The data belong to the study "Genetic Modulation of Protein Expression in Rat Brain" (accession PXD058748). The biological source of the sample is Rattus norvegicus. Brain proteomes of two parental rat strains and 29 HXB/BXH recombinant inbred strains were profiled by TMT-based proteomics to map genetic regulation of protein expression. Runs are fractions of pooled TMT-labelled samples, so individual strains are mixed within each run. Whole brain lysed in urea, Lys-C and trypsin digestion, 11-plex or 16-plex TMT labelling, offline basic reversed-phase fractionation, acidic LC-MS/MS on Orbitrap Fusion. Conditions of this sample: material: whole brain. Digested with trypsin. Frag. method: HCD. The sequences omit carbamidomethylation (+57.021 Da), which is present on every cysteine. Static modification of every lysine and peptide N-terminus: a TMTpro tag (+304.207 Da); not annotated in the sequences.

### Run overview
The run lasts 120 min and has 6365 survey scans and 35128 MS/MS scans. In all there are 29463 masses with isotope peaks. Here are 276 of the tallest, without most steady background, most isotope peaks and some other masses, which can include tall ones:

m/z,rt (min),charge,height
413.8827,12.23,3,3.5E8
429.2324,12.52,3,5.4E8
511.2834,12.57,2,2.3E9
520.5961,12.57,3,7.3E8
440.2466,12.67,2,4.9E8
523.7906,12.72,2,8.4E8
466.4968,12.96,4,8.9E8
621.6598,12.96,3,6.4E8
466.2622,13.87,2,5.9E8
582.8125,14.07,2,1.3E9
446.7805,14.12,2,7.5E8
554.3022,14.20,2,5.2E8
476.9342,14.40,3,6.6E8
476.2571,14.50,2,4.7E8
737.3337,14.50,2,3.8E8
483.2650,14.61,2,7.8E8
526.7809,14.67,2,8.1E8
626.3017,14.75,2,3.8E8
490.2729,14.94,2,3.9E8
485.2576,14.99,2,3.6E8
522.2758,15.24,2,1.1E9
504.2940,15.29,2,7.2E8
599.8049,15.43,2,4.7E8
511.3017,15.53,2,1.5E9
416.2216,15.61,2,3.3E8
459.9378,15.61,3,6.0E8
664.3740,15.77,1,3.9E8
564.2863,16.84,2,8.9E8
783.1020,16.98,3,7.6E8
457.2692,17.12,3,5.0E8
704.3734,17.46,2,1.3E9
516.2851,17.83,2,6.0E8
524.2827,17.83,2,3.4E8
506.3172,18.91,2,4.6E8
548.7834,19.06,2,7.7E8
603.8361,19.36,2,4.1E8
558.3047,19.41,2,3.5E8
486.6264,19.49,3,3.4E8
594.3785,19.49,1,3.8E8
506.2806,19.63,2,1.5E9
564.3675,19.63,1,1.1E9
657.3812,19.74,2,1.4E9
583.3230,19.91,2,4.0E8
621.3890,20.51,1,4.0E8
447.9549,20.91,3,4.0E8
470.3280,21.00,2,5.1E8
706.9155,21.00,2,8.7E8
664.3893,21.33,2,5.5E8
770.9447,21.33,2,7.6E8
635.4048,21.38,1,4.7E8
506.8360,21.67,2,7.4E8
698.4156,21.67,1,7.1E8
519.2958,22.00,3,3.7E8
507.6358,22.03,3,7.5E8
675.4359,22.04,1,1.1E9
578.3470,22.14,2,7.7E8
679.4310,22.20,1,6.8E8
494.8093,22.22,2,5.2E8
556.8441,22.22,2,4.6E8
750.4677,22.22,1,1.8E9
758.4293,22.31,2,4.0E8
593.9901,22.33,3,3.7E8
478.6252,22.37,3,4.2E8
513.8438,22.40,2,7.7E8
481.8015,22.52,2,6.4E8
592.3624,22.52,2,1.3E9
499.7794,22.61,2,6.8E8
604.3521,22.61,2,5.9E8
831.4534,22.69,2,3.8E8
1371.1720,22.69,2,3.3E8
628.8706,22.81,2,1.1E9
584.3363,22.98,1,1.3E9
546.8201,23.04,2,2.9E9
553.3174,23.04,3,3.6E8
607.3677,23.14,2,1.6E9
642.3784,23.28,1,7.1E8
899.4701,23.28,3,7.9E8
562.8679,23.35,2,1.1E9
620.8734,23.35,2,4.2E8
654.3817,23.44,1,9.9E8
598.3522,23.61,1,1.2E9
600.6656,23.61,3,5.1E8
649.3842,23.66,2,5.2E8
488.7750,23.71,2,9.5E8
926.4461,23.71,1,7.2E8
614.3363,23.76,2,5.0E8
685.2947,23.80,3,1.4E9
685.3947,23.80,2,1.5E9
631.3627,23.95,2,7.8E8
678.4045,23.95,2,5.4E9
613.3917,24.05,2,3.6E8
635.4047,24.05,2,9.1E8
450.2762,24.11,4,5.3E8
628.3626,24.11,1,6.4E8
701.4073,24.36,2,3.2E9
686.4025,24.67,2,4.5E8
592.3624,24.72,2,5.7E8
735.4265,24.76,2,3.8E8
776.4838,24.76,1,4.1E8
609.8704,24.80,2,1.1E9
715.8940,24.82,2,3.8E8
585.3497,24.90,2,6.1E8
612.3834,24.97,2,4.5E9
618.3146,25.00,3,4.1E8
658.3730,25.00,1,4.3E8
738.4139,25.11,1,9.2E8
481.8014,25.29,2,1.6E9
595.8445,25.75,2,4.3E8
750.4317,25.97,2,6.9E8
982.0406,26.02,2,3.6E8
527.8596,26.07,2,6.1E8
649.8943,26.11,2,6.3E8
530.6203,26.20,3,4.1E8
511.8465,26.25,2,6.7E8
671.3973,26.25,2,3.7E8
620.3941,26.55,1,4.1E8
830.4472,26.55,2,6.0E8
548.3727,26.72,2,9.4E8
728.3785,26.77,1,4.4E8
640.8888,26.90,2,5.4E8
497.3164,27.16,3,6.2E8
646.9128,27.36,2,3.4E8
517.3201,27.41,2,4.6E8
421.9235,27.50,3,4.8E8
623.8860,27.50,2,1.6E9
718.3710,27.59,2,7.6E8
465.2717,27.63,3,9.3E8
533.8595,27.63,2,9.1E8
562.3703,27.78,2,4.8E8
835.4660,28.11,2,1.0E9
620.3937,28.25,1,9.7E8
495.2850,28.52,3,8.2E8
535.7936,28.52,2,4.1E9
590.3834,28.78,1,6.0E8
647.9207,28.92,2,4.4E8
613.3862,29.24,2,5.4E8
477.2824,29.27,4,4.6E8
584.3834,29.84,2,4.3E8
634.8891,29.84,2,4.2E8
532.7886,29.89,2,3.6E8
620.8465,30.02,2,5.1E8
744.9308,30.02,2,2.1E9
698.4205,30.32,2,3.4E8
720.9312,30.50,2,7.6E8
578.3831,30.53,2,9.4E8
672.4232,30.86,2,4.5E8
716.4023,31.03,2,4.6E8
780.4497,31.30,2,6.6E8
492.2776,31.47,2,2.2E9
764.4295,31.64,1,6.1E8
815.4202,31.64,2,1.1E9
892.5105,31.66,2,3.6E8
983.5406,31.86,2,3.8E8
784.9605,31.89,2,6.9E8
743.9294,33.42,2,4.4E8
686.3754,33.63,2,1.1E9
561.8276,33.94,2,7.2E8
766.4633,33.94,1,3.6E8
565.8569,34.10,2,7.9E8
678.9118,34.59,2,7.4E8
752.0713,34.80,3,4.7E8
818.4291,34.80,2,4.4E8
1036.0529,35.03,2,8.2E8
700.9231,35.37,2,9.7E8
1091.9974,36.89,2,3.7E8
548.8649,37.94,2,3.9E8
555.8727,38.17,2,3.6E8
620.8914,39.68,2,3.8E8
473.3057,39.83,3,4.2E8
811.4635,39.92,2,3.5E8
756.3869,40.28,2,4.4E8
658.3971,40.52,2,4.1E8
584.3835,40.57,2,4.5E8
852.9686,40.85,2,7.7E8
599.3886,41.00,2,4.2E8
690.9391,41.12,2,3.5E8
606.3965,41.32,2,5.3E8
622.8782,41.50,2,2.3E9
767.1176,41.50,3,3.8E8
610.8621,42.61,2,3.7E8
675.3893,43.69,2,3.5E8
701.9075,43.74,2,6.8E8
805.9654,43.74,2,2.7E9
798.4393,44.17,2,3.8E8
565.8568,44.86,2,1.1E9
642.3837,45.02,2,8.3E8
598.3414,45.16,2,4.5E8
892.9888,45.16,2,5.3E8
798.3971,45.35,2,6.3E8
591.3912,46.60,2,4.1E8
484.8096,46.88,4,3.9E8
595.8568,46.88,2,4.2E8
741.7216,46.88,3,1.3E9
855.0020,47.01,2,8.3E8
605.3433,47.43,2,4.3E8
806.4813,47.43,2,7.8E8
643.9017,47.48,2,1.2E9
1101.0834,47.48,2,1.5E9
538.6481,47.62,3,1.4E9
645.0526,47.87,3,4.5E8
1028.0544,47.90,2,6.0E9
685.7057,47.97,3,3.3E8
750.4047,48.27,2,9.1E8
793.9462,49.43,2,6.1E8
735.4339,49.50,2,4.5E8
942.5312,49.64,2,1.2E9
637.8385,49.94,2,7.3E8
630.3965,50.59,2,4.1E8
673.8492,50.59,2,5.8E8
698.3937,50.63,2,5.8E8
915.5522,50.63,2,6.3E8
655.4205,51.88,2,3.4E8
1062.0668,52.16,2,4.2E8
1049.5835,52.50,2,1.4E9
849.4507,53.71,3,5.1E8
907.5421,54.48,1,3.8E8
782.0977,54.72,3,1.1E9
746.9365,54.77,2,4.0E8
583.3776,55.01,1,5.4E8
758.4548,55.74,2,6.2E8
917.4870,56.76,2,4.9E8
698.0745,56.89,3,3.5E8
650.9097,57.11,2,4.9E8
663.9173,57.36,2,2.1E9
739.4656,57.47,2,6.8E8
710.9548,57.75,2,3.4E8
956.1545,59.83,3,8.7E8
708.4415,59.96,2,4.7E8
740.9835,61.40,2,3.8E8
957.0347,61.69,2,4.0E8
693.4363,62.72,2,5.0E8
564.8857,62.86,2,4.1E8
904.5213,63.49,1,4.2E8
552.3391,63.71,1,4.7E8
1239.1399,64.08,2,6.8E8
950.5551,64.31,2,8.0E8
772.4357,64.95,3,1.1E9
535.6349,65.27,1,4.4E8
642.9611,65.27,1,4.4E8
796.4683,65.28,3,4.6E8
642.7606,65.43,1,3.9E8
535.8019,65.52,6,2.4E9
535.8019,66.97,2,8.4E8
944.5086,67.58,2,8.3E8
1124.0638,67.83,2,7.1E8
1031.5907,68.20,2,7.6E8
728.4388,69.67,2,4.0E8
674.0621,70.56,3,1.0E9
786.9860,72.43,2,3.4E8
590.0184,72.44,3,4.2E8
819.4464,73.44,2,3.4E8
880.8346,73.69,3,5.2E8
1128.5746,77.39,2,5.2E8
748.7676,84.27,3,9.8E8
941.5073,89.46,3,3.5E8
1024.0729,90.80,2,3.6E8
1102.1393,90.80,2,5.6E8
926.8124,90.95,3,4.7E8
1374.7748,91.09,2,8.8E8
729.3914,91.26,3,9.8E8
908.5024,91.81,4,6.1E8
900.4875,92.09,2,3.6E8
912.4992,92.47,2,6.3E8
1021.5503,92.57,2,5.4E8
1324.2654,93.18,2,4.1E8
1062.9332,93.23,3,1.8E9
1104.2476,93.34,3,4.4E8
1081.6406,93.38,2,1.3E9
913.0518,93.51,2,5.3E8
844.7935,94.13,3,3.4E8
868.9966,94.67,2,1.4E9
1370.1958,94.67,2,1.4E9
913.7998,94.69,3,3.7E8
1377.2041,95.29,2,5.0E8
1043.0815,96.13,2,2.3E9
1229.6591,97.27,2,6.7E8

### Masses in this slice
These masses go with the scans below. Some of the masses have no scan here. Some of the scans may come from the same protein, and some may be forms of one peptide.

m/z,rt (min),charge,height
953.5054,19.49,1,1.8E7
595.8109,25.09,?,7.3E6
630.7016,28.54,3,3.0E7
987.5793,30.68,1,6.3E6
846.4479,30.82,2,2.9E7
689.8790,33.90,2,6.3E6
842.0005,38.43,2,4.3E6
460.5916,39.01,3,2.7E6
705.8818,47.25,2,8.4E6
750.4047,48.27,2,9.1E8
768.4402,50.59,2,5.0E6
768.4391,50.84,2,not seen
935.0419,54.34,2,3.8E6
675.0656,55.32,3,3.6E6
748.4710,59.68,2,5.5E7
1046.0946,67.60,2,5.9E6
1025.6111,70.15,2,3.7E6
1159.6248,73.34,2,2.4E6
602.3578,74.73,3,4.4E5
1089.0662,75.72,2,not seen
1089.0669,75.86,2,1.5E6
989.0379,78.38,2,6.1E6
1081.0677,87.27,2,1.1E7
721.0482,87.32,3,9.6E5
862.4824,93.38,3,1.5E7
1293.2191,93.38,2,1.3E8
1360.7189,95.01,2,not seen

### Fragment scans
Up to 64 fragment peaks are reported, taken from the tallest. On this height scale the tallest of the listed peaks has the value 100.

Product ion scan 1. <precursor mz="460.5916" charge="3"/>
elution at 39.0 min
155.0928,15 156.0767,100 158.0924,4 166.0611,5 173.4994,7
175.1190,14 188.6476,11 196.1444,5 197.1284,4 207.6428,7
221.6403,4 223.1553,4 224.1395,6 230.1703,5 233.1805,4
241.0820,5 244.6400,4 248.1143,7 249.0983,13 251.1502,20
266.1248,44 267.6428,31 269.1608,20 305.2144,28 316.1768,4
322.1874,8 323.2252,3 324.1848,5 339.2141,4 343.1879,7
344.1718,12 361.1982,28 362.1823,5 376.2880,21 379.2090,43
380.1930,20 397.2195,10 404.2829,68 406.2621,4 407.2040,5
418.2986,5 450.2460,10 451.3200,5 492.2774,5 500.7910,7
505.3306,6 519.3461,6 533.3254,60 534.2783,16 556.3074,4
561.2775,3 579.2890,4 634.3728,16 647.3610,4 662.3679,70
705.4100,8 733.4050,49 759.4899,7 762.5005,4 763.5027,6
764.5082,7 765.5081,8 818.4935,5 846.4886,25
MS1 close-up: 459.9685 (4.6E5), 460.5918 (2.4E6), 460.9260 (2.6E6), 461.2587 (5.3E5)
Ion assignments: 662.3679: b3 | 533.3254: b2 | 733.4050: b4 | 305.2144: tag ion | 846.4886: b5 | 634.3728: a3 | 175.1190: y1 | 705.4100: a4 | 505.3306: a2 | 324.1848: y5 2+ | 818.4935: a5 | 158.0924: y1-NH3 | 647.3610: y5
Proposed sequence: DLEALMLDR - fair

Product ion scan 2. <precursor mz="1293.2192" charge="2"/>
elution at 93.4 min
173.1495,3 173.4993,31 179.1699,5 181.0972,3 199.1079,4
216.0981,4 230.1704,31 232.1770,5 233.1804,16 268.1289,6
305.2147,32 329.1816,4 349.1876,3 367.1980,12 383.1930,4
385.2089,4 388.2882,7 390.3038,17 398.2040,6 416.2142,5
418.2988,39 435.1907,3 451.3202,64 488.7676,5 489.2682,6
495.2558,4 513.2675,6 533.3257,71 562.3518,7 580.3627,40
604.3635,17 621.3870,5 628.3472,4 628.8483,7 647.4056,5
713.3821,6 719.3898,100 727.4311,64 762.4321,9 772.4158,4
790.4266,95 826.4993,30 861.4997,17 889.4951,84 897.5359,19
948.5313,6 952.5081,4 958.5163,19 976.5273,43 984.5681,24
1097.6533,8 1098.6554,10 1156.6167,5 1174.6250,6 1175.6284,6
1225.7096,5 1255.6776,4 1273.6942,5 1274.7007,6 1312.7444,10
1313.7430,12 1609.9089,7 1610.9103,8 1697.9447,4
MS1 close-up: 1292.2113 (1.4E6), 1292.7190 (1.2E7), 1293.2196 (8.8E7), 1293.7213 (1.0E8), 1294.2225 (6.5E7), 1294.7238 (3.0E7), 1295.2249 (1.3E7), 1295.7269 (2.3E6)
Ion assignments: 719.3898: b4 | 790.4266: b5 | 889.4951: b6 | 533.3257: b2 | 451.3202: y1 | 727.4311: y3 | 976.5273: b7 | 580.3627: y2 | 418.2988: b1 | 305.2147: tag ion | 826.4993: y4 | 984.5681: y6 | 897.5359: y5 | 958.5163: b7-H2O | 861.4997: a6 | 390.3038: a1 | 604.3635: b3 | 1313.7430: y9 iso1 | 1312.7444: y9 | 1098.6554: y7 iso1 | 762.4321: a5 | 1610.9103: y12 iso1 | 1097.6533: y7 | 1609.9089: y12 | 562.3518: y2-H2O | 513.2675: internal PTVSQ | 1175.6284: b9 iso1 | 948.5313: a7 | 1174.6250: b9 | 1274.7007: b10 iso1 | 1156.6167: b9-H2O | 1273.6942: b10 | 416.2142: internal TVSQ | 1225.7096: y8 | 1255.6776: b10-H2O | 329.1816: internal SQL | 385.2089: internal VSPT | 216.0981: internal SQ | 199.1079: internal PT | 772.4158: b5-H2O | 181.0972: internal PT-H2O
Proposed sequence: LDADAVSPTVSQLSAVFEK - firm

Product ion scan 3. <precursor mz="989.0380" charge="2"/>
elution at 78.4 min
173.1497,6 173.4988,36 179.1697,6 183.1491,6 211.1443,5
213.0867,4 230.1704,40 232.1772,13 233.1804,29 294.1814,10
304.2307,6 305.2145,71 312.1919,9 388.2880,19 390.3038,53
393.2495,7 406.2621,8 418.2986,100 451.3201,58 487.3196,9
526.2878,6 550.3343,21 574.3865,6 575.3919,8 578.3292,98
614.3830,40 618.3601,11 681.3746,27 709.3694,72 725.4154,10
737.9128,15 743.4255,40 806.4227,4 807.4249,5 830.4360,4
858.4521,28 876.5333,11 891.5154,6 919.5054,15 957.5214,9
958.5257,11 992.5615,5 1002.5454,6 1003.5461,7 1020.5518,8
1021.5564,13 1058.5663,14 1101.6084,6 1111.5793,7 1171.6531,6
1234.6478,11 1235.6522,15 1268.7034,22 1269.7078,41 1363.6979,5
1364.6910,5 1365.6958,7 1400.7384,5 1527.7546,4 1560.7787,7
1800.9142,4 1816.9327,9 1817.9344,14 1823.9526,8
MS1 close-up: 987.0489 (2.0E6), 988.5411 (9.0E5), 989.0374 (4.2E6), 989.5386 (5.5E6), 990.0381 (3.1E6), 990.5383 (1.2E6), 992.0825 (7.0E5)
Ion assignments: 418.2986: b1 | 578.3292: b2 | 709.3694: b3 | 305.2145: tag ion | 451.3201: y1 | 390.3038: a1 | 614.3830: y2 | 743.4255: y3 | 858.4521: y4 | 681.3746: a3 | 1268.7034: y8 | 550.3343: a2 | 919.5054: b5 | 1235.6522: b8 iso1 | 1058.5663: y6 | 1234.6478: b8 | 725.4154: y3-H2O | 294.1814: internal PLT-H2O | 957.5214: y5 | 312.1919: internal PLT | 1020.5518: b6 | 1365.6958: b9 iso2 | 1003.5461: b6-H2O iso1 | 1002.5454: b6-H2O | 891.5154: a5 | 526.2878: internal PLTVD | 1171.6531: y7 | 1101.6084: b7-H2O | 183.1491: internal PL-CO | 1364.6910: b9 iso1 | 211.1443: internal PL | 992.5615: a6 | 1363.6979: b9 | 806.4227: b4
Proposed sequence: ICMPLTVDEYK - firm

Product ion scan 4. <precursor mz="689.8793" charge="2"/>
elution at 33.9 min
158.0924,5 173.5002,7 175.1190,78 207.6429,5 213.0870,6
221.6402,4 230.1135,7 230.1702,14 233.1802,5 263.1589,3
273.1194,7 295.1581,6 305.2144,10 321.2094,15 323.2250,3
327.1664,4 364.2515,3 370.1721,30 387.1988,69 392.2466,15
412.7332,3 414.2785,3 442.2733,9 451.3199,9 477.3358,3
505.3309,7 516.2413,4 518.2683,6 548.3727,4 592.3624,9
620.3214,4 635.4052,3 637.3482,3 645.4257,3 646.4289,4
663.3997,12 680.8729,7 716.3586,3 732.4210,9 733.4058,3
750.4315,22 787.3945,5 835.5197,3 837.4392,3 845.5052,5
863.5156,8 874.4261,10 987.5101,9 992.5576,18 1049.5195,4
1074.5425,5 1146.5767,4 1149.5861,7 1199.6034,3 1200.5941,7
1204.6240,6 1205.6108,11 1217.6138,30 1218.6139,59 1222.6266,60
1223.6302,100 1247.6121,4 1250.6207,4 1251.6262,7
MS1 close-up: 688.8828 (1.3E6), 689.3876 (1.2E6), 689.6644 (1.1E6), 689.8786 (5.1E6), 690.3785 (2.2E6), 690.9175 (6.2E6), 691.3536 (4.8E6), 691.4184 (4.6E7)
Ion assignments: 175.1190: y1 | 387.1988: y3 | 370.1721: y3-NH3 | 750.4315: b5 | 992.5576: b7 | 392.2466: b1 | 663.3997: b4 | 305.2144: tag ion | 874.4261: y8 | 592.3624: b3 | 987.5101: y9 | 732.4210: b5-H2O | 863.5156: b6 | 505.3309: b2 | 680.8729: parent-H2O 2+ | 273.1194: y2-NH3 | 213.0870: internal PD | 158.0924: y1-NH3 | 845.5052: b6-H2O | 787.3945: y7 | 516.2413: y4 | 364.2515: a1 | 716.3586: y6 | 835.5197: a6 | 635.4052: a4 | 477.3358: a2
Proposed sequence: SLSASLEPDR - firm

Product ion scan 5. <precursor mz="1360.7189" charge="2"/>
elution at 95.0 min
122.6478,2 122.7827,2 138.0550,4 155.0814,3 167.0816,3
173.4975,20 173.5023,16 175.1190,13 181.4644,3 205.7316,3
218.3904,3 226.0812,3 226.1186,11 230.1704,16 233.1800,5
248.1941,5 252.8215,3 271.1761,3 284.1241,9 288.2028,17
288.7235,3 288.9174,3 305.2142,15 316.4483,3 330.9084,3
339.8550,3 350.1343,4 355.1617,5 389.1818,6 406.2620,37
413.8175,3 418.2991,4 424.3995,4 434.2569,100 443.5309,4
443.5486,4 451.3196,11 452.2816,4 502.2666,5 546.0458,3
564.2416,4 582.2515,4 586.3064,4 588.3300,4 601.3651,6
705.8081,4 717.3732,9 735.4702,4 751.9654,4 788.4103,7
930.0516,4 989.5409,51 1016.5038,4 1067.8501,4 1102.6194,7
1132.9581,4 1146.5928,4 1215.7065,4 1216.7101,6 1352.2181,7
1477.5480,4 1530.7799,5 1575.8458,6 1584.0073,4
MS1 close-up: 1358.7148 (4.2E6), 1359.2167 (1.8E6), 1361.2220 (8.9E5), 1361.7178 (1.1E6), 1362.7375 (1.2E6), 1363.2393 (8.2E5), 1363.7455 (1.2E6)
Ion assignments: 434.2569: b1 | 989.5409: y8 | 406.2620: a1 | 288.2028: y2 | 305.2142: tag ion | 175.1190: y1 | 226.1186: internal PQ | 717.3732: b4 | 284.1241: internal PGE | 788.4103: b5 | 1102.6194: y9 | 389.1818: internal PQY | 1216.7101: y10 iso1 | 601.3651: y5 | 502.2666: internal IPQY | 355.1617: internal PGEA | 1146.5928: b9 | 1215.7065: y10 | 588.3300: b3 | 271.1761: y2-NH3 | 155.0814: internal PG
Proposed sequence: EPGEAGSTITEELIPQYLAELR - firm

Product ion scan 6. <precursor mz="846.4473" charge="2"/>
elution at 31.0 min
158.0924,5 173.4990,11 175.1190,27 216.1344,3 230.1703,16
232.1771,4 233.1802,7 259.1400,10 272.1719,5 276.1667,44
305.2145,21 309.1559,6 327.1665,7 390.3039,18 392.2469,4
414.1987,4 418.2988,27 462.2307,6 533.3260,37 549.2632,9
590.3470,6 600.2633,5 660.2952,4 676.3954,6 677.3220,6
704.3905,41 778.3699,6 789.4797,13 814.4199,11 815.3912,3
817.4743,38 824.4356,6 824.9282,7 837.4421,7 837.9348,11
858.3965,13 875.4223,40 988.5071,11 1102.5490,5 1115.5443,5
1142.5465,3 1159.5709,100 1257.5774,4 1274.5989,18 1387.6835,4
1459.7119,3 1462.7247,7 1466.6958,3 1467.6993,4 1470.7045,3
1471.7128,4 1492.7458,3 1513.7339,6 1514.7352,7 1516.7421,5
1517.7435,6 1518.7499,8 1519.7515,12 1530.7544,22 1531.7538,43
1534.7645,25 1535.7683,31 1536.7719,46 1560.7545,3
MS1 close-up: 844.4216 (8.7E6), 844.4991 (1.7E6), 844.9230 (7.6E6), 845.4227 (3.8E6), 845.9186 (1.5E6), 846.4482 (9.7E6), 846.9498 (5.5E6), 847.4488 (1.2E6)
Ion assignments: 1159.5709: y11 | 276.1667: y2 | 704.3905: b4 | 875.4223: y8 | 817.4743: b5 | 533.3260: b2 | 418.2988: b1 | 175.1190: y1 | 305.2145: tag ion | 390.3039: a1 | 1274.5989: y12 | 789.4797: a5 | 858.3965: y8-NH3 | 988.5071: y9 | 837.9348: parent-NH3 2+ | 259.1400: y2-NH3 | 549.2632: y5 | 327.1665: internal PTQ | 837.4421: parent-H2O 2+ | 676.3954: a4 | 677.3220: y6 | 309.1559: internal PTQ-H2O | 778.3699: y7 | 590.3470: b3 | 462.2307: y4 | 1102.5490: y10 | 158.0924: y1-NH3 | 600.2633: internal PTQSGE | 660.2952: y6-NH3 | 414.1987: internal PTQS | 1257.5774: y12-NH3 | 1142.5465: y11-NH3
Proposed sequence: LDGNLPTQSGETR - firm

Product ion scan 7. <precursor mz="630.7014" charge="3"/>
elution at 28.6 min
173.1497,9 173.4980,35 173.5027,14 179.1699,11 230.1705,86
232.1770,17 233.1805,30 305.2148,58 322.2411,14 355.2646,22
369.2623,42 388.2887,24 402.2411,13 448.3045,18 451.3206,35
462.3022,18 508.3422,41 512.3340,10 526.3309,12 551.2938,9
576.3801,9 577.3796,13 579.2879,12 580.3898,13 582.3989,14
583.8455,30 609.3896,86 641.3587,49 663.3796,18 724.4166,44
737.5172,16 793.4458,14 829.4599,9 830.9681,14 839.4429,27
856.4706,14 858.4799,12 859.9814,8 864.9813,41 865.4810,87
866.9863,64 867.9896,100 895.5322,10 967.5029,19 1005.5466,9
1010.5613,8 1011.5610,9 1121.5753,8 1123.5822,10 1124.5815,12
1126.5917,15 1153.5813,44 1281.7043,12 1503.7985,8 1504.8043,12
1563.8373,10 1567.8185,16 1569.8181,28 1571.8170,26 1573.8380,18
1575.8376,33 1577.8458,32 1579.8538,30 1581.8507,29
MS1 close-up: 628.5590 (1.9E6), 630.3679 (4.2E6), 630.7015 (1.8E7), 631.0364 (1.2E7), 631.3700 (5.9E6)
Ion assignments: 609.3896: y3 | 305.2148: tag ion | 641.3587: b5 2+ | 1153.5813: y7 | 724.4166: y4 | 369.2623: b1 2+ | 508.3422: y2 | 451.3206: y1 | 583.8455: b4 2+ | 839.4429: y5 | 967.5029: y6 | 462.3022: b2 2+ | 737.5172: b1 | 526.3309: b3 2+ | 1281.7043: b5
Proposed sequence: KWQDDTGK - firm

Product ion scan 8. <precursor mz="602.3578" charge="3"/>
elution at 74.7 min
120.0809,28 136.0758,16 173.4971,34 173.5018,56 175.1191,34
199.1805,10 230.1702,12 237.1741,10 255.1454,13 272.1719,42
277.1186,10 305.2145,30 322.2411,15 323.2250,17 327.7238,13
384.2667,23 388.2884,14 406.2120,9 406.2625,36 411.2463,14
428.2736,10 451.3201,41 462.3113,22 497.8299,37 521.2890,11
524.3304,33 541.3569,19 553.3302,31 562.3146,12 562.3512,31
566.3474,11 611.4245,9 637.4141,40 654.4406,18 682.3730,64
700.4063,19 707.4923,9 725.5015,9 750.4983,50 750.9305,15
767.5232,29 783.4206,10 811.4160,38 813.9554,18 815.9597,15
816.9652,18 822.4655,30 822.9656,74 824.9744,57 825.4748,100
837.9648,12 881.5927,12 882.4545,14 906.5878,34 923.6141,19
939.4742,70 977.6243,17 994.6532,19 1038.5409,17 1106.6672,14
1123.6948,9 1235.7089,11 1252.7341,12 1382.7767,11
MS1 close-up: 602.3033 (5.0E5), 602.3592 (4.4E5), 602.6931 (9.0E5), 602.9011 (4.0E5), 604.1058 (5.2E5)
Ion assignments: no assignments
Proposed sequence: no peptide assigned

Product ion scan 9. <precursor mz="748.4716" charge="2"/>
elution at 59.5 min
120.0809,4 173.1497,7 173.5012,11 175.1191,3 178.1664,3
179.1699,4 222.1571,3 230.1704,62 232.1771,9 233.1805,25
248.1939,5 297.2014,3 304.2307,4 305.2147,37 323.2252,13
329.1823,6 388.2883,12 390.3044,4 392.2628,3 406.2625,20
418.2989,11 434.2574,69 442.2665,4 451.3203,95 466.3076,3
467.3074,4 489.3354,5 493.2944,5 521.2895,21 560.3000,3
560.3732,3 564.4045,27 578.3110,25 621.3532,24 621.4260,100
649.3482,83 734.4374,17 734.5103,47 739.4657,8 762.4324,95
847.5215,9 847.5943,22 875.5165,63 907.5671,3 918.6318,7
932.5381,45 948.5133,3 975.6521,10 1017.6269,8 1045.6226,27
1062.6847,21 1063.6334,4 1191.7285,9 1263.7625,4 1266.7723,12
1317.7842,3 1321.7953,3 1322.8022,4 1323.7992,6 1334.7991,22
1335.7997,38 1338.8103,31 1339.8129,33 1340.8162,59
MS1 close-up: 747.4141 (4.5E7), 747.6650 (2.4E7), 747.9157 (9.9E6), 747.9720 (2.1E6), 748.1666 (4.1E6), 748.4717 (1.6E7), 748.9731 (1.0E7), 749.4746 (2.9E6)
Ion assignments: 621.4260: y3 | 451.3203: y1 | 762.4324: b5 | 649.3482: b4 | 434.2574: b1 | 875.5165: b6 | 734.5103: y4 | 932.5381: b7 | 305.2147: tag ion | 1045.6226: b8 | 564.4045: y2 | 578.3110: b3 | 621.3532: a4 | 847.5943: y5 | 521.2895: b2 | 1062.6847: y8 | 406.2625: a1 | 734.4374: a5 | 975.6521: y7 | 847.5215: a6 | 739.4657: parent-H2O 2+ | 1017.6269: a8 | 918.6318: y6 | 329.1823: internal SGAL | 493.2944: a2 | 560.3000: b3-H2O
Proposed sequence: ESGALLGLK - firm

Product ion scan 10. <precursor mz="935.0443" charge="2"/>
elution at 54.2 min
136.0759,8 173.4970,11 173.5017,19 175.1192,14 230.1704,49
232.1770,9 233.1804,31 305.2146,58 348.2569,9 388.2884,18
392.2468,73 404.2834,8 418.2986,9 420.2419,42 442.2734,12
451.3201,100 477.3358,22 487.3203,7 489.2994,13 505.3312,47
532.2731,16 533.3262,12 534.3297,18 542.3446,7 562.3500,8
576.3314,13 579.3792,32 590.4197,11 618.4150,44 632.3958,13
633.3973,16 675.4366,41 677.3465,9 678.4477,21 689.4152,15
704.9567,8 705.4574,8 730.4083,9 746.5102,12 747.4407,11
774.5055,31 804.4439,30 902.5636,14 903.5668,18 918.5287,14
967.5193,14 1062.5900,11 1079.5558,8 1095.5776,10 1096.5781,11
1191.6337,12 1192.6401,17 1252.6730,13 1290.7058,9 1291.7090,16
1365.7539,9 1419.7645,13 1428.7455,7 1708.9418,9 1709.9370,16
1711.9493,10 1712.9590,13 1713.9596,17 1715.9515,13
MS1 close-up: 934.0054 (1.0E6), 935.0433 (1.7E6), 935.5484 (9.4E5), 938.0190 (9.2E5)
Ion assignments: 451.3201: y1 | 392.2468: b1 | 305.2146: tag ion | 505.3312: b2 | 618.4150: b3 | 675.4366: b4 | 579.3792: y2 | 774.5055: b5 | 477.3358: a2 | 678.4477: y3 | 1192.6401: b8 iso1 | 967.5193: y5 | 902.5636: b6 | 746.5102: a5 | 1191.6337: b8 | 1062.5900: b7 | 1096.5781: y6 iso1 | 590.4197: a3 | 1095.5776: y6 | 1290.7058: b9 | 562.3500: y2-NH3 | 487.3203: b2-H2O
Proposed sequence: SILGVQCEVQK - firm

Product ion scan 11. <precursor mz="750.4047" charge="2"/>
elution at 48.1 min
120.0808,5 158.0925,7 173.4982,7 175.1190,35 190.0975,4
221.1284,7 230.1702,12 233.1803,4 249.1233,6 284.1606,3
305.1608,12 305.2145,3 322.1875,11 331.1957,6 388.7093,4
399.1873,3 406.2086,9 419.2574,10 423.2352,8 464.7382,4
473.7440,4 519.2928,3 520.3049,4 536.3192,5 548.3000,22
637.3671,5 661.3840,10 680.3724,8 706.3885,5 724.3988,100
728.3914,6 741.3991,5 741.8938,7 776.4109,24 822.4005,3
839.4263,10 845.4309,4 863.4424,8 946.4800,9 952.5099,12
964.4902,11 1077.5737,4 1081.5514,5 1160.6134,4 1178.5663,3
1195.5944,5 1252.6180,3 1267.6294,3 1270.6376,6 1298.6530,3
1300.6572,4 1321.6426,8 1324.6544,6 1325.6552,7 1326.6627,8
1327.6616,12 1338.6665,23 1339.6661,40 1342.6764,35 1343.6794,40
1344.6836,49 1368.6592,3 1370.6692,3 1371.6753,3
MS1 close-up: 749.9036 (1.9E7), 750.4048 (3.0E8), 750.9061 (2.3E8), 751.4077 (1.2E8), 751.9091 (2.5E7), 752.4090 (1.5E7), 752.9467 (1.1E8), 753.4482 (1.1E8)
Ion assignments: 724.3988: y6 | 175.1190: y1 | 776.4109: b4 | 548.3000: b2 | 952.5099: y8 | 305.1608: y2-NH3 | 964.4902: b6 | 322.1875: y2 | 839.4263: y7 | 419.2574: b1 | 661.3840: b3 | 406.2086: y3-NH3 | 946.4800: b6-H2O | 863.4424: b5 | 423.2352: y3 | 158.0925: y1-NH3 | 741.8938: parent-NH3 2+ | 221.1284: internal TF-CO | 249.1233: internal TF | 536.3192: y4 | 741.3991: parent-H2O 2+ | 120.0808: imm F | 1081.5514: y9 | 637.3671: y5 | 706.3885: y6-H2O | 520.3049: a2 | 1160.6134: b8-H2O | 845.4309: b5-H2O | 1077.5737: b7 | 305.2145: tag ion | 519.2928: y4-NH3 | 822.4005: y7-NH3
Proposed sequence: NEIDSTLTFR - firm

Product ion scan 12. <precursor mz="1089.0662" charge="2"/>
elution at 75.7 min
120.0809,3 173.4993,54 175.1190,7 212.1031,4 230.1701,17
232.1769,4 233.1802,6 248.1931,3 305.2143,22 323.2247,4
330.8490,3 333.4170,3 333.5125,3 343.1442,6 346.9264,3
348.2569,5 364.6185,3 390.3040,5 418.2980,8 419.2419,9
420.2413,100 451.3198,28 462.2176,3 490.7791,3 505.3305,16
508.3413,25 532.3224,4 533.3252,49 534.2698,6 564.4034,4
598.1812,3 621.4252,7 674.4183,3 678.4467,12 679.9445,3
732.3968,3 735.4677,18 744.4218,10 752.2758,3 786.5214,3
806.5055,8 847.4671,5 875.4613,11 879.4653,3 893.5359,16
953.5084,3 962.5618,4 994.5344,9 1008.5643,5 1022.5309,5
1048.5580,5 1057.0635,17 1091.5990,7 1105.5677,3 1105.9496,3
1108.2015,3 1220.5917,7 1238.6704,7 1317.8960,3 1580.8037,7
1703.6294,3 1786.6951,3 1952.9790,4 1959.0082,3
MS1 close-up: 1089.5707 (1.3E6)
Ion assignments: 420.2413: b1 | 533.3252: b2 | 451.3198: y1 | 508.3413: y2 | 305.2143: tag ion | 735.4677: y5 | 1057.0635: parent-CH4SO 2+ | 505.3305: a2 | 893.5359: y7 | 678.4467: y4 | 875.4613: b5 | 744.4218: b4 | 994.5344: a6 | 806.5055: y6 | 1091.5990: y9-CH4SO | 621.4252: y3 | 1580.8037: y13-CH4SO | 1220.5917: b8-CH4SO | 1238.6704: y10-CH4SO | 343.1442: internal PNM | 1008.5643: y8 | 1022.5309: b6 | 847.4671: a5 | 212.1031: internal PN | 1105.5677: b7-CH4SO | 120.0809: imm F | 752.2758: internal PNMFM(ox)D
Proposed sequence: DIPNMFM(ox)DSAGGLGK - firm

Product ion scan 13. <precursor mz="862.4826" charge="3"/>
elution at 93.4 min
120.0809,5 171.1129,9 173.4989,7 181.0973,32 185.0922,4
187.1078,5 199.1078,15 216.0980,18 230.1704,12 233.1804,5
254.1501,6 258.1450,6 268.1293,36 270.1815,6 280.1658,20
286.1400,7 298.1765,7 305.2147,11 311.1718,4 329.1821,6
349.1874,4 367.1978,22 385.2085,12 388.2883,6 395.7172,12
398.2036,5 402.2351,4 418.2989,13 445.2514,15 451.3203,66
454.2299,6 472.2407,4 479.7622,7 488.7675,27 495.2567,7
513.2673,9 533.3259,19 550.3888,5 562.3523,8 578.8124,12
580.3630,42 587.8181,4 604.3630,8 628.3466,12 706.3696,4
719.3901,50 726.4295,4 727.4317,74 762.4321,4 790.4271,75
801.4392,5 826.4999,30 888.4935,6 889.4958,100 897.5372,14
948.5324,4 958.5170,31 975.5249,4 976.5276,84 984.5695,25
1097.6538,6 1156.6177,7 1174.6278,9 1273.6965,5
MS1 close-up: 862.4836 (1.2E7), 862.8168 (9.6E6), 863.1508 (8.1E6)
Same neutral mass as scan 2, in a different charge state and at about the same time. Shared peaks include that scan's b10, y1, y2, y3, y4, y5, y6 and y7.
Ion assignments: 889.4958: b6 | 976.5276: b7 | 790.4271: b5 | 727.4317: y3 | 451.3203: y1 | 719.3901: b4 | 580.3630: y2 | 181.0973: internal PT-H2O | 958.5170: b7-H2O | 826.4999: y4 | 984.5695: y6 | 280.1658: internal PTV-H2O | 533.3259: b2 | 216.0980: internal SQ | 199.1078: internal PT | 897.5372: y5 | 418.2989: b1 | 385.2085: internal VSPT | 305.2147: tag ion | 171.1129: internal AV | 1174.6278: b9 | 513.2673: internal PTVSQ | 604.3630: b3 | 562.3523: y2-H2O | 1156.6177: b9-H2O | 298.1765: internal PTV | 286.1400: internal DAV | 329.1821: internal SQL | 1097.6538: y7 | 258.1450: internal AVS | 1273.6965: b10 | 120.0809: imm F | 187.1078: internal VS | 311.1718: internal SQL-H2O | 948.5324: a7 | 185.0922: internal SP | 762.4321: a5
Proposed sequence: LDADAVSPTVSQLSAVFEK - firm

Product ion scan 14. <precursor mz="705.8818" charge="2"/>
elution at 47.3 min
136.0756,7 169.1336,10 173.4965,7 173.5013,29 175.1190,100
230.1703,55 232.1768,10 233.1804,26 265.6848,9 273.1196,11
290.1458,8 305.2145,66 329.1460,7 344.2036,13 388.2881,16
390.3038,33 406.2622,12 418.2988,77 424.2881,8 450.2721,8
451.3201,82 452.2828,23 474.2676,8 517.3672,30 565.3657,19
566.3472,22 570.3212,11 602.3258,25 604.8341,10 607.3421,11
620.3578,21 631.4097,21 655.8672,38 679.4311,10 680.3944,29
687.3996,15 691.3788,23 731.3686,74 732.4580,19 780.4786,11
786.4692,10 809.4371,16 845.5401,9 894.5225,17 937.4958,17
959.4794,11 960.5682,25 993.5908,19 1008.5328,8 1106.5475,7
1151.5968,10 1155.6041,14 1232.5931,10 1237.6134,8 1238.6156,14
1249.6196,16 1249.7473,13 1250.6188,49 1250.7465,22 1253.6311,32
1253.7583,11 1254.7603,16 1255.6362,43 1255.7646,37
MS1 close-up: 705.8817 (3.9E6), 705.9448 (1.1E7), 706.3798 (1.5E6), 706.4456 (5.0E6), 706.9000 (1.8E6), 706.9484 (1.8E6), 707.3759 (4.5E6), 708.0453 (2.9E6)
Ion assignments: 175.1190: y1 | 731.3686: y6 | 305.2145: tag ion | 680.3944: b3 | 602.3258: y5 | 452.2828: b1 | 565.3657: b2 | 937.4958: b5 | 809.4371: b4 | 959.4794: y8 | 273.1196: y2-NH3 | 424.2881: a1 | 474.2676: y4 | 1008.5328: b6 | 290.1458: y2 | 329.1460: internal EQA
Proposed sequence: FLDEQAIDR - firm

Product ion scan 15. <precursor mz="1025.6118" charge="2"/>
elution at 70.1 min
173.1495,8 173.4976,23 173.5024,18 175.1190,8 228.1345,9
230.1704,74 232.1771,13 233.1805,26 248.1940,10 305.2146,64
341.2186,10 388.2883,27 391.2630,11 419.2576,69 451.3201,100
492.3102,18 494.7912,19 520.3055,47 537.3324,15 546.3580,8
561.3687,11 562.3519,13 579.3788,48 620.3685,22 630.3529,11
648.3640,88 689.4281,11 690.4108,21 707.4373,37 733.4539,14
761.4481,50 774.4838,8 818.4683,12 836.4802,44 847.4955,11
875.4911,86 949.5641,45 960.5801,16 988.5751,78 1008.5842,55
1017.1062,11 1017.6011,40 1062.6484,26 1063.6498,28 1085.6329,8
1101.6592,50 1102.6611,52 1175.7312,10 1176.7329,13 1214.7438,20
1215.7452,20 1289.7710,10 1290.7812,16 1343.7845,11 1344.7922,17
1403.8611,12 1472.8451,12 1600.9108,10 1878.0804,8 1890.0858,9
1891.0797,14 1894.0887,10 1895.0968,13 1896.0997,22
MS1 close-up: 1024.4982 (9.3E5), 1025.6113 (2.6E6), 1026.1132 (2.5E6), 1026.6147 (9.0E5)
Ion assignments: 451.3201: y1 | 648.3640: b3 | 875.4911: b5 | 988.5751: b6 | 419.2576: b1 | 305.2146: tag ion | 1102.6611: b7 iso1 | 761.4481: b4 | 1101.6592: b7 | 579.3788: y2 | 520.3055: b2 | 949.5641: y5 | 836.4802: y4 | 707.4373: y3 | 1063.6498: y6 iso1 | 1062.6484: y6 | 620.3685: a3 | 690.4108: y3-NH3 | 1215.7452: b8 iso1 | 1214.7438: b8 | 492.3102: a2 | 1344.7922: b9 iso1 | 1290.7812: y8 iso1 | 960.5801: a6 | 733.4539: a4 | 1176.7329: y7 iso1 | 562.3519: y2-NH3 | 818.4683: y4-H2O | 561.3687: y2-H2O | 630.3529: b3-H2O | 1343.7845: b9 | 689.4281: y3-H2O | 1017.1062: parent-NH3 2+ | 391.2630: a1 | 847.4955: a5 | 1289.7710: y8 | 1175.7312: y7 | 341.2186: internal LNL | 228.1345: internal LN
Proposed sequence: NTQLNLLLEQQK - firm

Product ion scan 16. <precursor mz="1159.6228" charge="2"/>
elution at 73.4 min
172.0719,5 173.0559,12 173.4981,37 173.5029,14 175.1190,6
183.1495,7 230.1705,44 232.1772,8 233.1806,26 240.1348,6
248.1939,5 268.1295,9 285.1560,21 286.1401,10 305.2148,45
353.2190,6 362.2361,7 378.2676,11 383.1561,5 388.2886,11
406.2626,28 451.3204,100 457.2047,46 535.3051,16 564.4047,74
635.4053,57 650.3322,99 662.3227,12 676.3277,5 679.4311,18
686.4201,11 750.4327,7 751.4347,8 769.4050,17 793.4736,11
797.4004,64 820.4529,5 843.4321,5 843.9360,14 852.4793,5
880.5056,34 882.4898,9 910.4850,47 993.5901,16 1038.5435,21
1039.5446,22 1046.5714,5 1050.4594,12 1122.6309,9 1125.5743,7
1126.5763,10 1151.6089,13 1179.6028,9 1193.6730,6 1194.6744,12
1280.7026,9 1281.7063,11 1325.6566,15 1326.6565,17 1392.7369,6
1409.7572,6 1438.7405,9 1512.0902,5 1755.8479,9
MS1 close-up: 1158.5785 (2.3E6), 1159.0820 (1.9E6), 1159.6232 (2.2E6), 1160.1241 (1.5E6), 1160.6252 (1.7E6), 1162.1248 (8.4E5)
Ion assignments: 451.3204: y1 | 650.3322: b3 | 564.4047: y2 | 797.4004: b4 | 910.4850: b5 | 305.2148: tag ion | 880.5056: y5 | 406.2626: b1 | 1039.5446: b6 iso1 | 1038.5435: b6 | 679.4311: y3 | 769.4050: a4 | 1326.6565: b9 iso1 | 535.3051: b2 | 993.5901: y6 | 1325.6566: b9 | 1281.7063: y9 iso1 | 793.4736: y4 | 378.2676: a1 | 882.4898: a5 | 1280.7026: y9 | 1438.7405: b10 | 1122.6309: y7 | 1125.5743: b7 | 1193.6730: y8
Proposed sequence: TEDFIQSAEISNDLK - firm

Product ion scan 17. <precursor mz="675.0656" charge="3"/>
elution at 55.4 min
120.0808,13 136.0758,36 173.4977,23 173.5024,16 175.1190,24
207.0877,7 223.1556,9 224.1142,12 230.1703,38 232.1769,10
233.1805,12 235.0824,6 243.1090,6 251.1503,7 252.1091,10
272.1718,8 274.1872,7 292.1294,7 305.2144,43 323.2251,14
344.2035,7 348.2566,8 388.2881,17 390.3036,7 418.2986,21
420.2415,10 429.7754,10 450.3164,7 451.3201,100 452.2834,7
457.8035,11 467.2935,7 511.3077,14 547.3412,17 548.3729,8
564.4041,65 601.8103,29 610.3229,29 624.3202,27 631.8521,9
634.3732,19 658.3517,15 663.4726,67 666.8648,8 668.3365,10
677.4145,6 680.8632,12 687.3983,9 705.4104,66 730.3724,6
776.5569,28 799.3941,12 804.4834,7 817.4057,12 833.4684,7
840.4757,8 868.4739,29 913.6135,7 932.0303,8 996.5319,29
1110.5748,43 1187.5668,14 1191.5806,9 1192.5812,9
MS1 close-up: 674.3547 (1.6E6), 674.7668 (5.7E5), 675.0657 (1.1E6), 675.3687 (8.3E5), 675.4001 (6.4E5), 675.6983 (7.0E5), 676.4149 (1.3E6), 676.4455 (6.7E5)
Ion assignments: 451.3201: y1 | 663.4726: y3 | 705.4104: b4 | 564.4041: y2 | 1110.5748: b7 | 305.2144: tag ion | 136.0758: imm Y | 868.4739: b5 | 996.5319: b6 | 776.5569: y4 | 624.3202: b8 2+ | 418.2986: b1 | 634.3732: b3 | 547.3412: b2 | 224.1142: internal NH-CO | 680.8632: b9 2+ | 252.1091: internal NH | 687.3983: b4-H2O | 223.1556: internal HL-CO | 840.4757: a5 | 292.1294: internal YQ | 251.1503: internal HL | 390.3036: a1 | 913.6135: y5 | 243.1090: internal QN | 677.4145: a4
Proposed sequence: LESAYQNHLVLK - firm

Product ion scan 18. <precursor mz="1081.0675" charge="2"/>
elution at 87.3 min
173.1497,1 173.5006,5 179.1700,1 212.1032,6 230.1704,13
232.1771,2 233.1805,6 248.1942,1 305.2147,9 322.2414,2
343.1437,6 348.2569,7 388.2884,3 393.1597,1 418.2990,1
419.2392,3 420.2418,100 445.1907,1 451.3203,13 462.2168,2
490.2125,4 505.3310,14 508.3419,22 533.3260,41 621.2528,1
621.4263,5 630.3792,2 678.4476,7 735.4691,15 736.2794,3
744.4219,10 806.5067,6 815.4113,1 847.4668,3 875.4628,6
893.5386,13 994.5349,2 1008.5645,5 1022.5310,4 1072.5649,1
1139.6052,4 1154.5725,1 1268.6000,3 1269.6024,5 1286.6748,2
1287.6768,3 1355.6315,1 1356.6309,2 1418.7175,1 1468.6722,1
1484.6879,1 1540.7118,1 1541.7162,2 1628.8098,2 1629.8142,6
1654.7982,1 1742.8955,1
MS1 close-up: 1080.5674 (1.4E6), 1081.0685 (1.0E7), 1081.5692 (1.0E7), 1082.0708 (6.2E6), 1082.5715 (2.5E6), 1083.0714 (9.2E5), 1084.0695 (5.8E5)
Against scan 12, this peptide measures about 16.00 Da lighter. Recurring here: that scan's y1, y2, y3, y4, y5, y6, y7 and y8.
Ion assignments: 420.2418: b1 | 533.3260: b2 | 508.3419: y2 | 735.4691: y5 | 505.3310: a2 | 893.5386: y7 | 451.3203: y1 | 744.4219: b4 | 305.2147: tag ion | 678.4476: y4 | 212.1032: internal PN | 875.4628: b5 | 806.5067: y6 | 343.1437: internal PNM | 621.4263: y3 | 1008.5645: y8 | 1022.5310: b6 | 490.2125: internal PNMF | 1139.6052: y9 | 1287.6768: y10 iso1 | 1268.6000: b8 | 847.4668: a5 | 736.2794: internal PNMFMD | 1286.6748: y10 | 1628.8098: y13 | 994.5349: a6 | 630.3792: b3 | 1541.7162: b12 iso1 | 1356.6309: b9 iso1 | 1072.5649: parent-NH3 2+ | 1540.7118: b12 | 393.1597: internal NMF | 621.2528: internal PNMFM | 1355.6315: b9
Proposed sequence: DIPNMFMDSAGGLGK - firm

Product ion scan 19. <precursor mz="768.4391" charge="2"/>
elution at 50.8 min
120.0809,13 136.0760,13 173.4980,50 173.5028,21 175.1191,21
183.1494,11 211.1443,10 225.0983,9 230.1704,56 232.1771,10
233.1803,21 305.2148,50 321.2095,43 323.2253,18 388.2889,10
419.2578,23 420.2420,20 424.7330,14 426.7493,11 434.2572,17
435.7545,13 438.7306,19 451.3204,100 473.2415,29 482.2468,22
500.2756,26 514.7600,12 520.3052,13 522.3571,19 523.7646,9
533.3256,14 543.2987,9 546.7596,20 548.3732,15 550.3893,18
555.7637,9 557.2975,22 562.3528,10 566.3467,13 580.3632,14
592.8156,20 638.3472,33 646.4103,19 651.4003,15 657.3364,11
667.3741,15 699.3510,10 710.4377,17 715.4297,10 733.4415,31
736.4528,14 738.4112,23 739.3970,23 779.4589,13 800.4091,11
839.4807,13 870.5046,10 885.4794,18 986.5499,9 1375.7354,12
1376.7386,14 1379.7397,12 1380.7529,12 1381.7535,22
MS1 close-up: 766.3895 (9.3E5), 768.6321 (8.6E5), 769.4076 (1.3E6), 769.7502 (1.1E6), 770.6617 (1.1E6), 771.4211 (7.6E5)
Ion assignments: 451.3204: y1 | 305.2148: tag ion | 500.2756: y6-NH3 2+ | 738.4112: b4 | 419.2578: b1 | 885.4794: b5 | 651.4003: y3 | 667.3741: b3 | 580.3632: y2 | 520.3052: b2 | 120.0809: imm F | 562.3528: y2-H2O
Proposed sequence: NTFAFAEK - firm
Likely also present: DLLSHENAETLNDVK [z=3] - 533.3256: b2 | 550.3893: y2 | 646.4103: b3 | 733.4415: b4 | 779.4589: y4 | 870.5046: b5

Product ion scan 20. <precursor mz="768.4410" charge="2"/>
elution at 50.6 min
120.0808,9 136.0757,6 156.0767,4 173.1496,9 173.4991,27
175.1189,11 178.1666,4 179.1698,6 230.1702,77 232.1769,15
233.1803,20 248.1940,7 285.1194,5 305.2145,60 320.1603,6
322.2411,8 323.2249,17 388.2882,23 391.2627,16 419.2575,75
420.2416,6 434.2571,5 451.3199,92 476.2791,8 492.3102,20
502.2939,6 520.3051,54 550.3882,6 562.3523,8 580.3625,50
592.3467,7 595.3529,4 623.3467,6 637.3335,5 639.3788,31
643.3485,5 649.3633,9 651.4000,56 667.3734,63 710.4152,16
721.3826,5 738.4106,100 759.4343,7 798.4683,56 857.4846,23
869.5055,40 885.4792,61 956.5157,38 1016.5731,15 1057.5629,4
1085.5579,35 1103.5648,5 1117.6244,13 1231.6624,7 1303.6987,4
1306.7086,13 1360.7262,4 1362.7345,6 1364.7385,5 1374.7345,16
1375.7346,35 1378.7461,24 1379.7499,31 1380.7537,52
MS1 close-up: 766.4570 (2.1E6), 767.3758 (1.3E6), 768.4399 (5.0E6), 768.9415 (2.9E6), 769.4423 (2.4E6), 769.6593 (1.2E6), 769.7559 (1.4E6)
The same precursor as scan 19 and at about the same time. The peaks in common include scan 19's b1, b2, b3, b4, b5, y1, y2 and y3.
Ion assignments: 738.4106: b4 | 451.3199: y1 | 419.2575: b1 | 667.3734: b3 | 885.4792: b5 | 305.2145: tag ion | 651.4000: y3 | 798.4683: y4 | 520.3051: b2 | 580.3625: y2 | 869.5055: y5 | 956.5157: b6 | 1085.5579: b7 | 639.3788: a3 | 857.4846: a5 | 492.3102: a2 | 710.4152: a4 | 391.2627: a1 | 1016.5731: y6 | 1117.6244: y7 | 120.0808: imm F | 649.3633: b3-H2O | 562.3523: y2-H2O | 759.4343: parent-H2O 2+ | 502.2939: b2-H2O | 320.1603: internal TFA | 721.3826: b4-NH3 | 1057.5629: a7
Proposed sequence: NTFAFAEK - firm

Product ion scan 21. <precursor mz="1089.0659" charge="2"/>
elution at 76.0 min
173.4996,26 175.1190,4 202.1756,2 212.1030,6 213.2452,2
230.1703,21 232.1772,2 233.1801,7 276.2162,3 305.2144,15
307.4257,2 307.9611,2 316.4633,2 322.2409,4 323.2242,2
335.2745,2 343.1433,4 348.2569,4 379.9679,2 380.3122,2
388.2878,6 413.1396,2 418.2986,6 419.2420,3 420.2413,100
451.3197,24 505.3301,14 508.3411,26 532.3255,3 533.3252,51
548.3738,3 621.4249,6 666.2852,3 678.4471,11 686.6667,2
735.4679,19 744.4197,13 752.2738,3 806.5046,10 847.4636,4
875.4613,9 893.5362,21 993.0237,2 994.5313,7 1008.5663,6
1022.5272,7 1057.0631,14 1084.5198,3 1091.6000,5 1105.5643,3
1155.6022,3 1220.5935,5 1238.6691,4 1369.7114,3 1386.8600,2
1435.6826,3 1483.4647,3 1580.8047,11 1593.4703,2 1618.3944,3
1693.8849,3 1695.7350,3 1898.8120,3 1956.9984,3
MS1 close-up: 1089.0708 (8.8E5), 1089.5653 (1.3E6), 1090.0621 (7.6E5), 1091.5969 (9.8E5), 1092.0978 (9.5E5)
Same precursor as scan 12 and at about the same time. The peaks in common include scan 12's y1, y2, y3, y4, y5, y6, y7 and y8.
Ion assignments: 420.2413: b1 | 533.3252: b2 | 508.3411: y2 | 451.3197: y1 | 893.5362: y7 | 735.4679: y5 | 305.2144: tag ion | 505.3301: a2 | 1057.0631: parent-CH4SO 2+ | 744.4197: b4 | 1580.8047: y13-CH4SO | 678.4471: y4 | 806.5046: y6 | 875.4613: b5 | 994.5313: a6 | 1022.5272: b6 | 621.4249: y3 | 1008.5663: y8 | 212.1030: internal PN | 1220.5935: b8-CH4SO | 1091.6000: y9-CH4SO | 1238.6691: y10-CH4SO | 343.1433: internal PNM | 847.4636: a5 | 1435.6826: b11-CH4SO | 752.2738: internal PNMFM(ox)D | 1693.8849: y14-CH4SO | 1369.7114: y11-CH4SO | 1155.6022: y9 | 1105.5643: b7-CH4SO
Proposed sequence: DIPNMFM(ox)DSAGGLGK - firm

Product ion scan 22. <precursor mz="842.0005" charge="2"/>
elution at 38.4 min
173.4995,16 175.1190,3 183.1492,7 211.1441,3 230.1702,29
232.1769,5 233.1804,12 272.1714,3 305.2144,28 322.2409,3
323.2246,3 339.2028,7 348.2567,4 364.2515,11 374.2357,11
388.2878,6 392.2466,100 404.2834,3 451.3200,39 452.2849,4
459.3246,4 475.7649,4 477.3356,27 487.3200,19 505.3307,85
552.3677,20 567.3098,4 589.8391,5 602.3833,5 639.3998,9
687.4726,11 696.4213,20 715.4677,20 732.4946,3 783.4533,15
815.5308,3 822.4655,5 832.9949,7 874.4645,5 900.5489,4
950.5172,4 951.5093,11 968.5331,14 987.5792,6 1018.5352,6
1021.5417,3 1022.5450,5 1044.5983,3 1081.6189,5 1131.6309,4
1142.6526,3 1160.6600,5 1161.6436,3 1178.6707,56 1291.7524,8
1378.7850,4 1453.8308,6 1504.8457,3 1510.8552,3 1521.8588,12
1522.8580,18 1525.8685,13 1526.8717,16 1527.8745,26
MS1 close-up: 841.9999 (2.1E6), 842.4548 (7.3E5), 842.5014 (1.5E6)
Ion assignments: 392.2466: b1 | 505.3307: b2 | 1178.6707: y9 | 451.3200: y1 | 305.2144: tag ion | 477.3356: a2 | 696.4213: y4 | 715.4677: b4 | 552.3677: y2 | 487.3200: b2-H2O | 783.4533: y5 | 968.5331: y7 | 687.4726: a4 | 951.5093: y7-NH3 | 364.2515: a1 | 639.3998: y3 | 1291.7524: y10 | 832.9949: parent-H2O 2+ | 339.2028: internal PLQ | 183.1492: internal LP-CO | 987.5792: b7 | 602.3833: b3 | 1081.6189: y8 | 589.8391: y9 2+ | 822.4655: y6-H2O | 1160.6600: y9-H2O | 900.5489: b6 | 452.2849: internal LPLQ | 950.5172: y7-H2O | 475.7649: y7-H2O 2+ | 1131.6309: b9 | 211.1441: internal LP | 1161.6436: y9-NH3 | 1044.5983: b8
Proposed sequence: SLPLQGSGSTK - firm

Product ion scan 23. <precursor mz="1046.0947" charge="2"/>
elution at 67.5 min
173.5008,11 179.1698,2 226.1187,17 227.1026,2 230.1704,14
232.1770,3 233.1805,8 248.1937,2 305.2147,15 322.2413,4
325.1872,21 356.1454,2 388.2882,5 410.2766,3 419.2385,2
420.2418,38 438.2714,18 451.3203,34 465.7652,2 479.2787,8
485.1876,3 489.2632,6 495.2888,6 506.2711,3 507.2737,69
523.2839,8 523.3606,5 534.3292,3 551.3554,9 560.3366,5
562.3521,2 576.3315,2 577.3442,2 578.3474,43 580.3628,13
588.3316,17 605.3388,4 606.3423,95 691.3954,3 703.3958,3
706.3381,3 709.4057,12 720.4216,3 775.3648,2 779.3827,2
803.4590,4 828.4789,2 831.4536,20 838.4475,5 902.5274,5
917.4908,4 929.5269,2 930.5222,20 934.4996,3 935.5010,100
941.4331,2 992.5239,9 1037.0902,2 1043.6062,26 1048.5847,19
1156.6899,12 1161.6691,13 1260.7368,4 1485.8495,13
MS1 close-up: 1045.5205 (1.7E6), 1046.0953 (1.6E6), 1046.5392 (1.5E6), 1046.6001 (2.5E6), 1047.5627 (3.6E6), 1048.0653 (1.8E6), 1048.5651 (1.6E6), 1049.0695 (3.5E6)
Ion assignments: 935.5010: y5 | 606.3423: b3 | 507.2737: b2 | 578.3474: a3 | 420.2418: b1 | 451.3203: y1 | 1043.6062: b7 | 325.1872: internal VPQ | 930.5222: b6 | 831.4536: b5 | 1048.5847: y6 | 438.2714: internal PQVL | 226.1187: internal PQ | 588.3316: b3-H2O | 305.2147: tag ion | 1161.6691: y7 | 580.3628: y2 | 1485.8495: y10 | 1156.6899: b8 | 709.4057: y3 | 551.3554: internal PQVLL | 479.2787: a2 | 489.2632: b2-H2O | 902.5274: a6 | 838.4475: y4 | 1260.7368: y8 | 917.4908: y5-H2O | 803.4590: a5 | 703.3958: b4 | 691.3954: y3-H2O | 485.1876: internal PEEE | 227.1026: internal PE | 356.1454: internal PEE | 562.3521: y2-H2O | 1037.0902: parent-H2O 2+
Proposed sequence: DSVPQVLLPEEEK - firm

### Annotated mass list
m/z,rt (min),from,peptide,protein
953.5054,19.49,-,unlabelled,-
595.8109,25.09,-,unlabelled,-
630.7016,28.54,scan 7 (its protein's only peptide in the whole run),KWQDDTGK,Rpl3 (rests on one peptide)
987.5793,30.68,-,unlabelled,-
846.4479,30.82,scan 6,LDGNLPTQSGETR,Tubulin-specific chaperone D (A6HLP7)
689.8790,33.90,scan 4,SLSASLEPDR,Ppfia2
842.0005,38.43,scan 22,SLPLQGSGSTK,Akap9
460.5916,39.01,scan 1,DLEALMLDR (uncertain),"Pgm1, if the peptide is right"
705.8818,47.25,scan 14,FLDEQAIDR,Akap9
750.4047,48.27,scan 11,NEIDSTLTFR,Sdhb
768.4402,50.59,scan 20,NTFAFAEK,Akap9
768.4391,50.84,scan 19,NTFAFAEK,Akap9
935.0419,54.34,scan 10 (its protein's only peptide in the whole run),SILGVQCEVQK,Tenm4 (rests on one peptide)
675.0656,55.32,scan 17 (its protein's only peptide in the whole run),LESAYQNHLVLK,Ano10 (rests on one peptide)
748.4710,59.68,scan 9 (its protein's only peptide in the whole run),ESGALLGLK,Rims1 (rests on one peptide)
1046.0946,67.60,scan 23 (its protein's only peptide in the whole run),DSVPQVLLPEEEK,Arhgef6 (rests on one peptide)
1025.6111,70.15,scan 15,NTQLNLLLEQQK,Akap9
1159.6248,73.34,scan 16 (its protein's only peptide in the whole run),TEDFIQSAEISNDLK,Atxn1 (rests on one peptide)
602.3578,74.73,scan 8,unlabelled,-
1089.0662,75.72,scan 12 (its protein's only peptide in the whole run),DIPNMFM(ox)DSAGGLGK,Erlin2 (rests on one peptide)
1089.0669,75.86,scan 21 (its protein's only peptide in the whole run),DIPNMFM(ox)DSAGGLGK,Erlin2 (rests on one peptide)
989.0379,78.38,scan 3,ICMPLTVDEYK,Pitpnc1
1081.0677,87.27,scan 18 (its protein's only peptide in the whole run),DIPNMFMDSAGGLGK,Erlin2 (rests on one peptide)
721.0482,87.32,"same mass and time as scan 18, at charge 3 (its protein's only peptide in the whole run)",DIPNMFMDSAGGLGK,Erlin2 (rests on one peptide)
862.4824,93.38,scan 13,LDADAVSPTVSQLSAVFEK,Ppp1r9b
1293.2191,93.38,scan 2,LDADAVSPTVSQLSAVFEK,Ppp1r9b
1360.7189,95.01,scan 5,EPGEAGSTITEELIPQYLAELR,Tubulin-specific chaperone D (A6HLP7)

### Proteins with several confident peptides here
- Scans 5 and 6: 2 peptides of Tubulin-specific chaperone D (rCG_35584, A6HLP7). These scans cover residues 170-182 and 721-742 of its 1172 residues.
- Scans 14, 15, 19, 20 and 22: 4 peptides of A-kinase anchoring protein 9 (Akap9, A0A0G2K548). These scans cover residues 822-829, 2033-2041, 2458-2468 and 3199-3210 of its 3847 residues.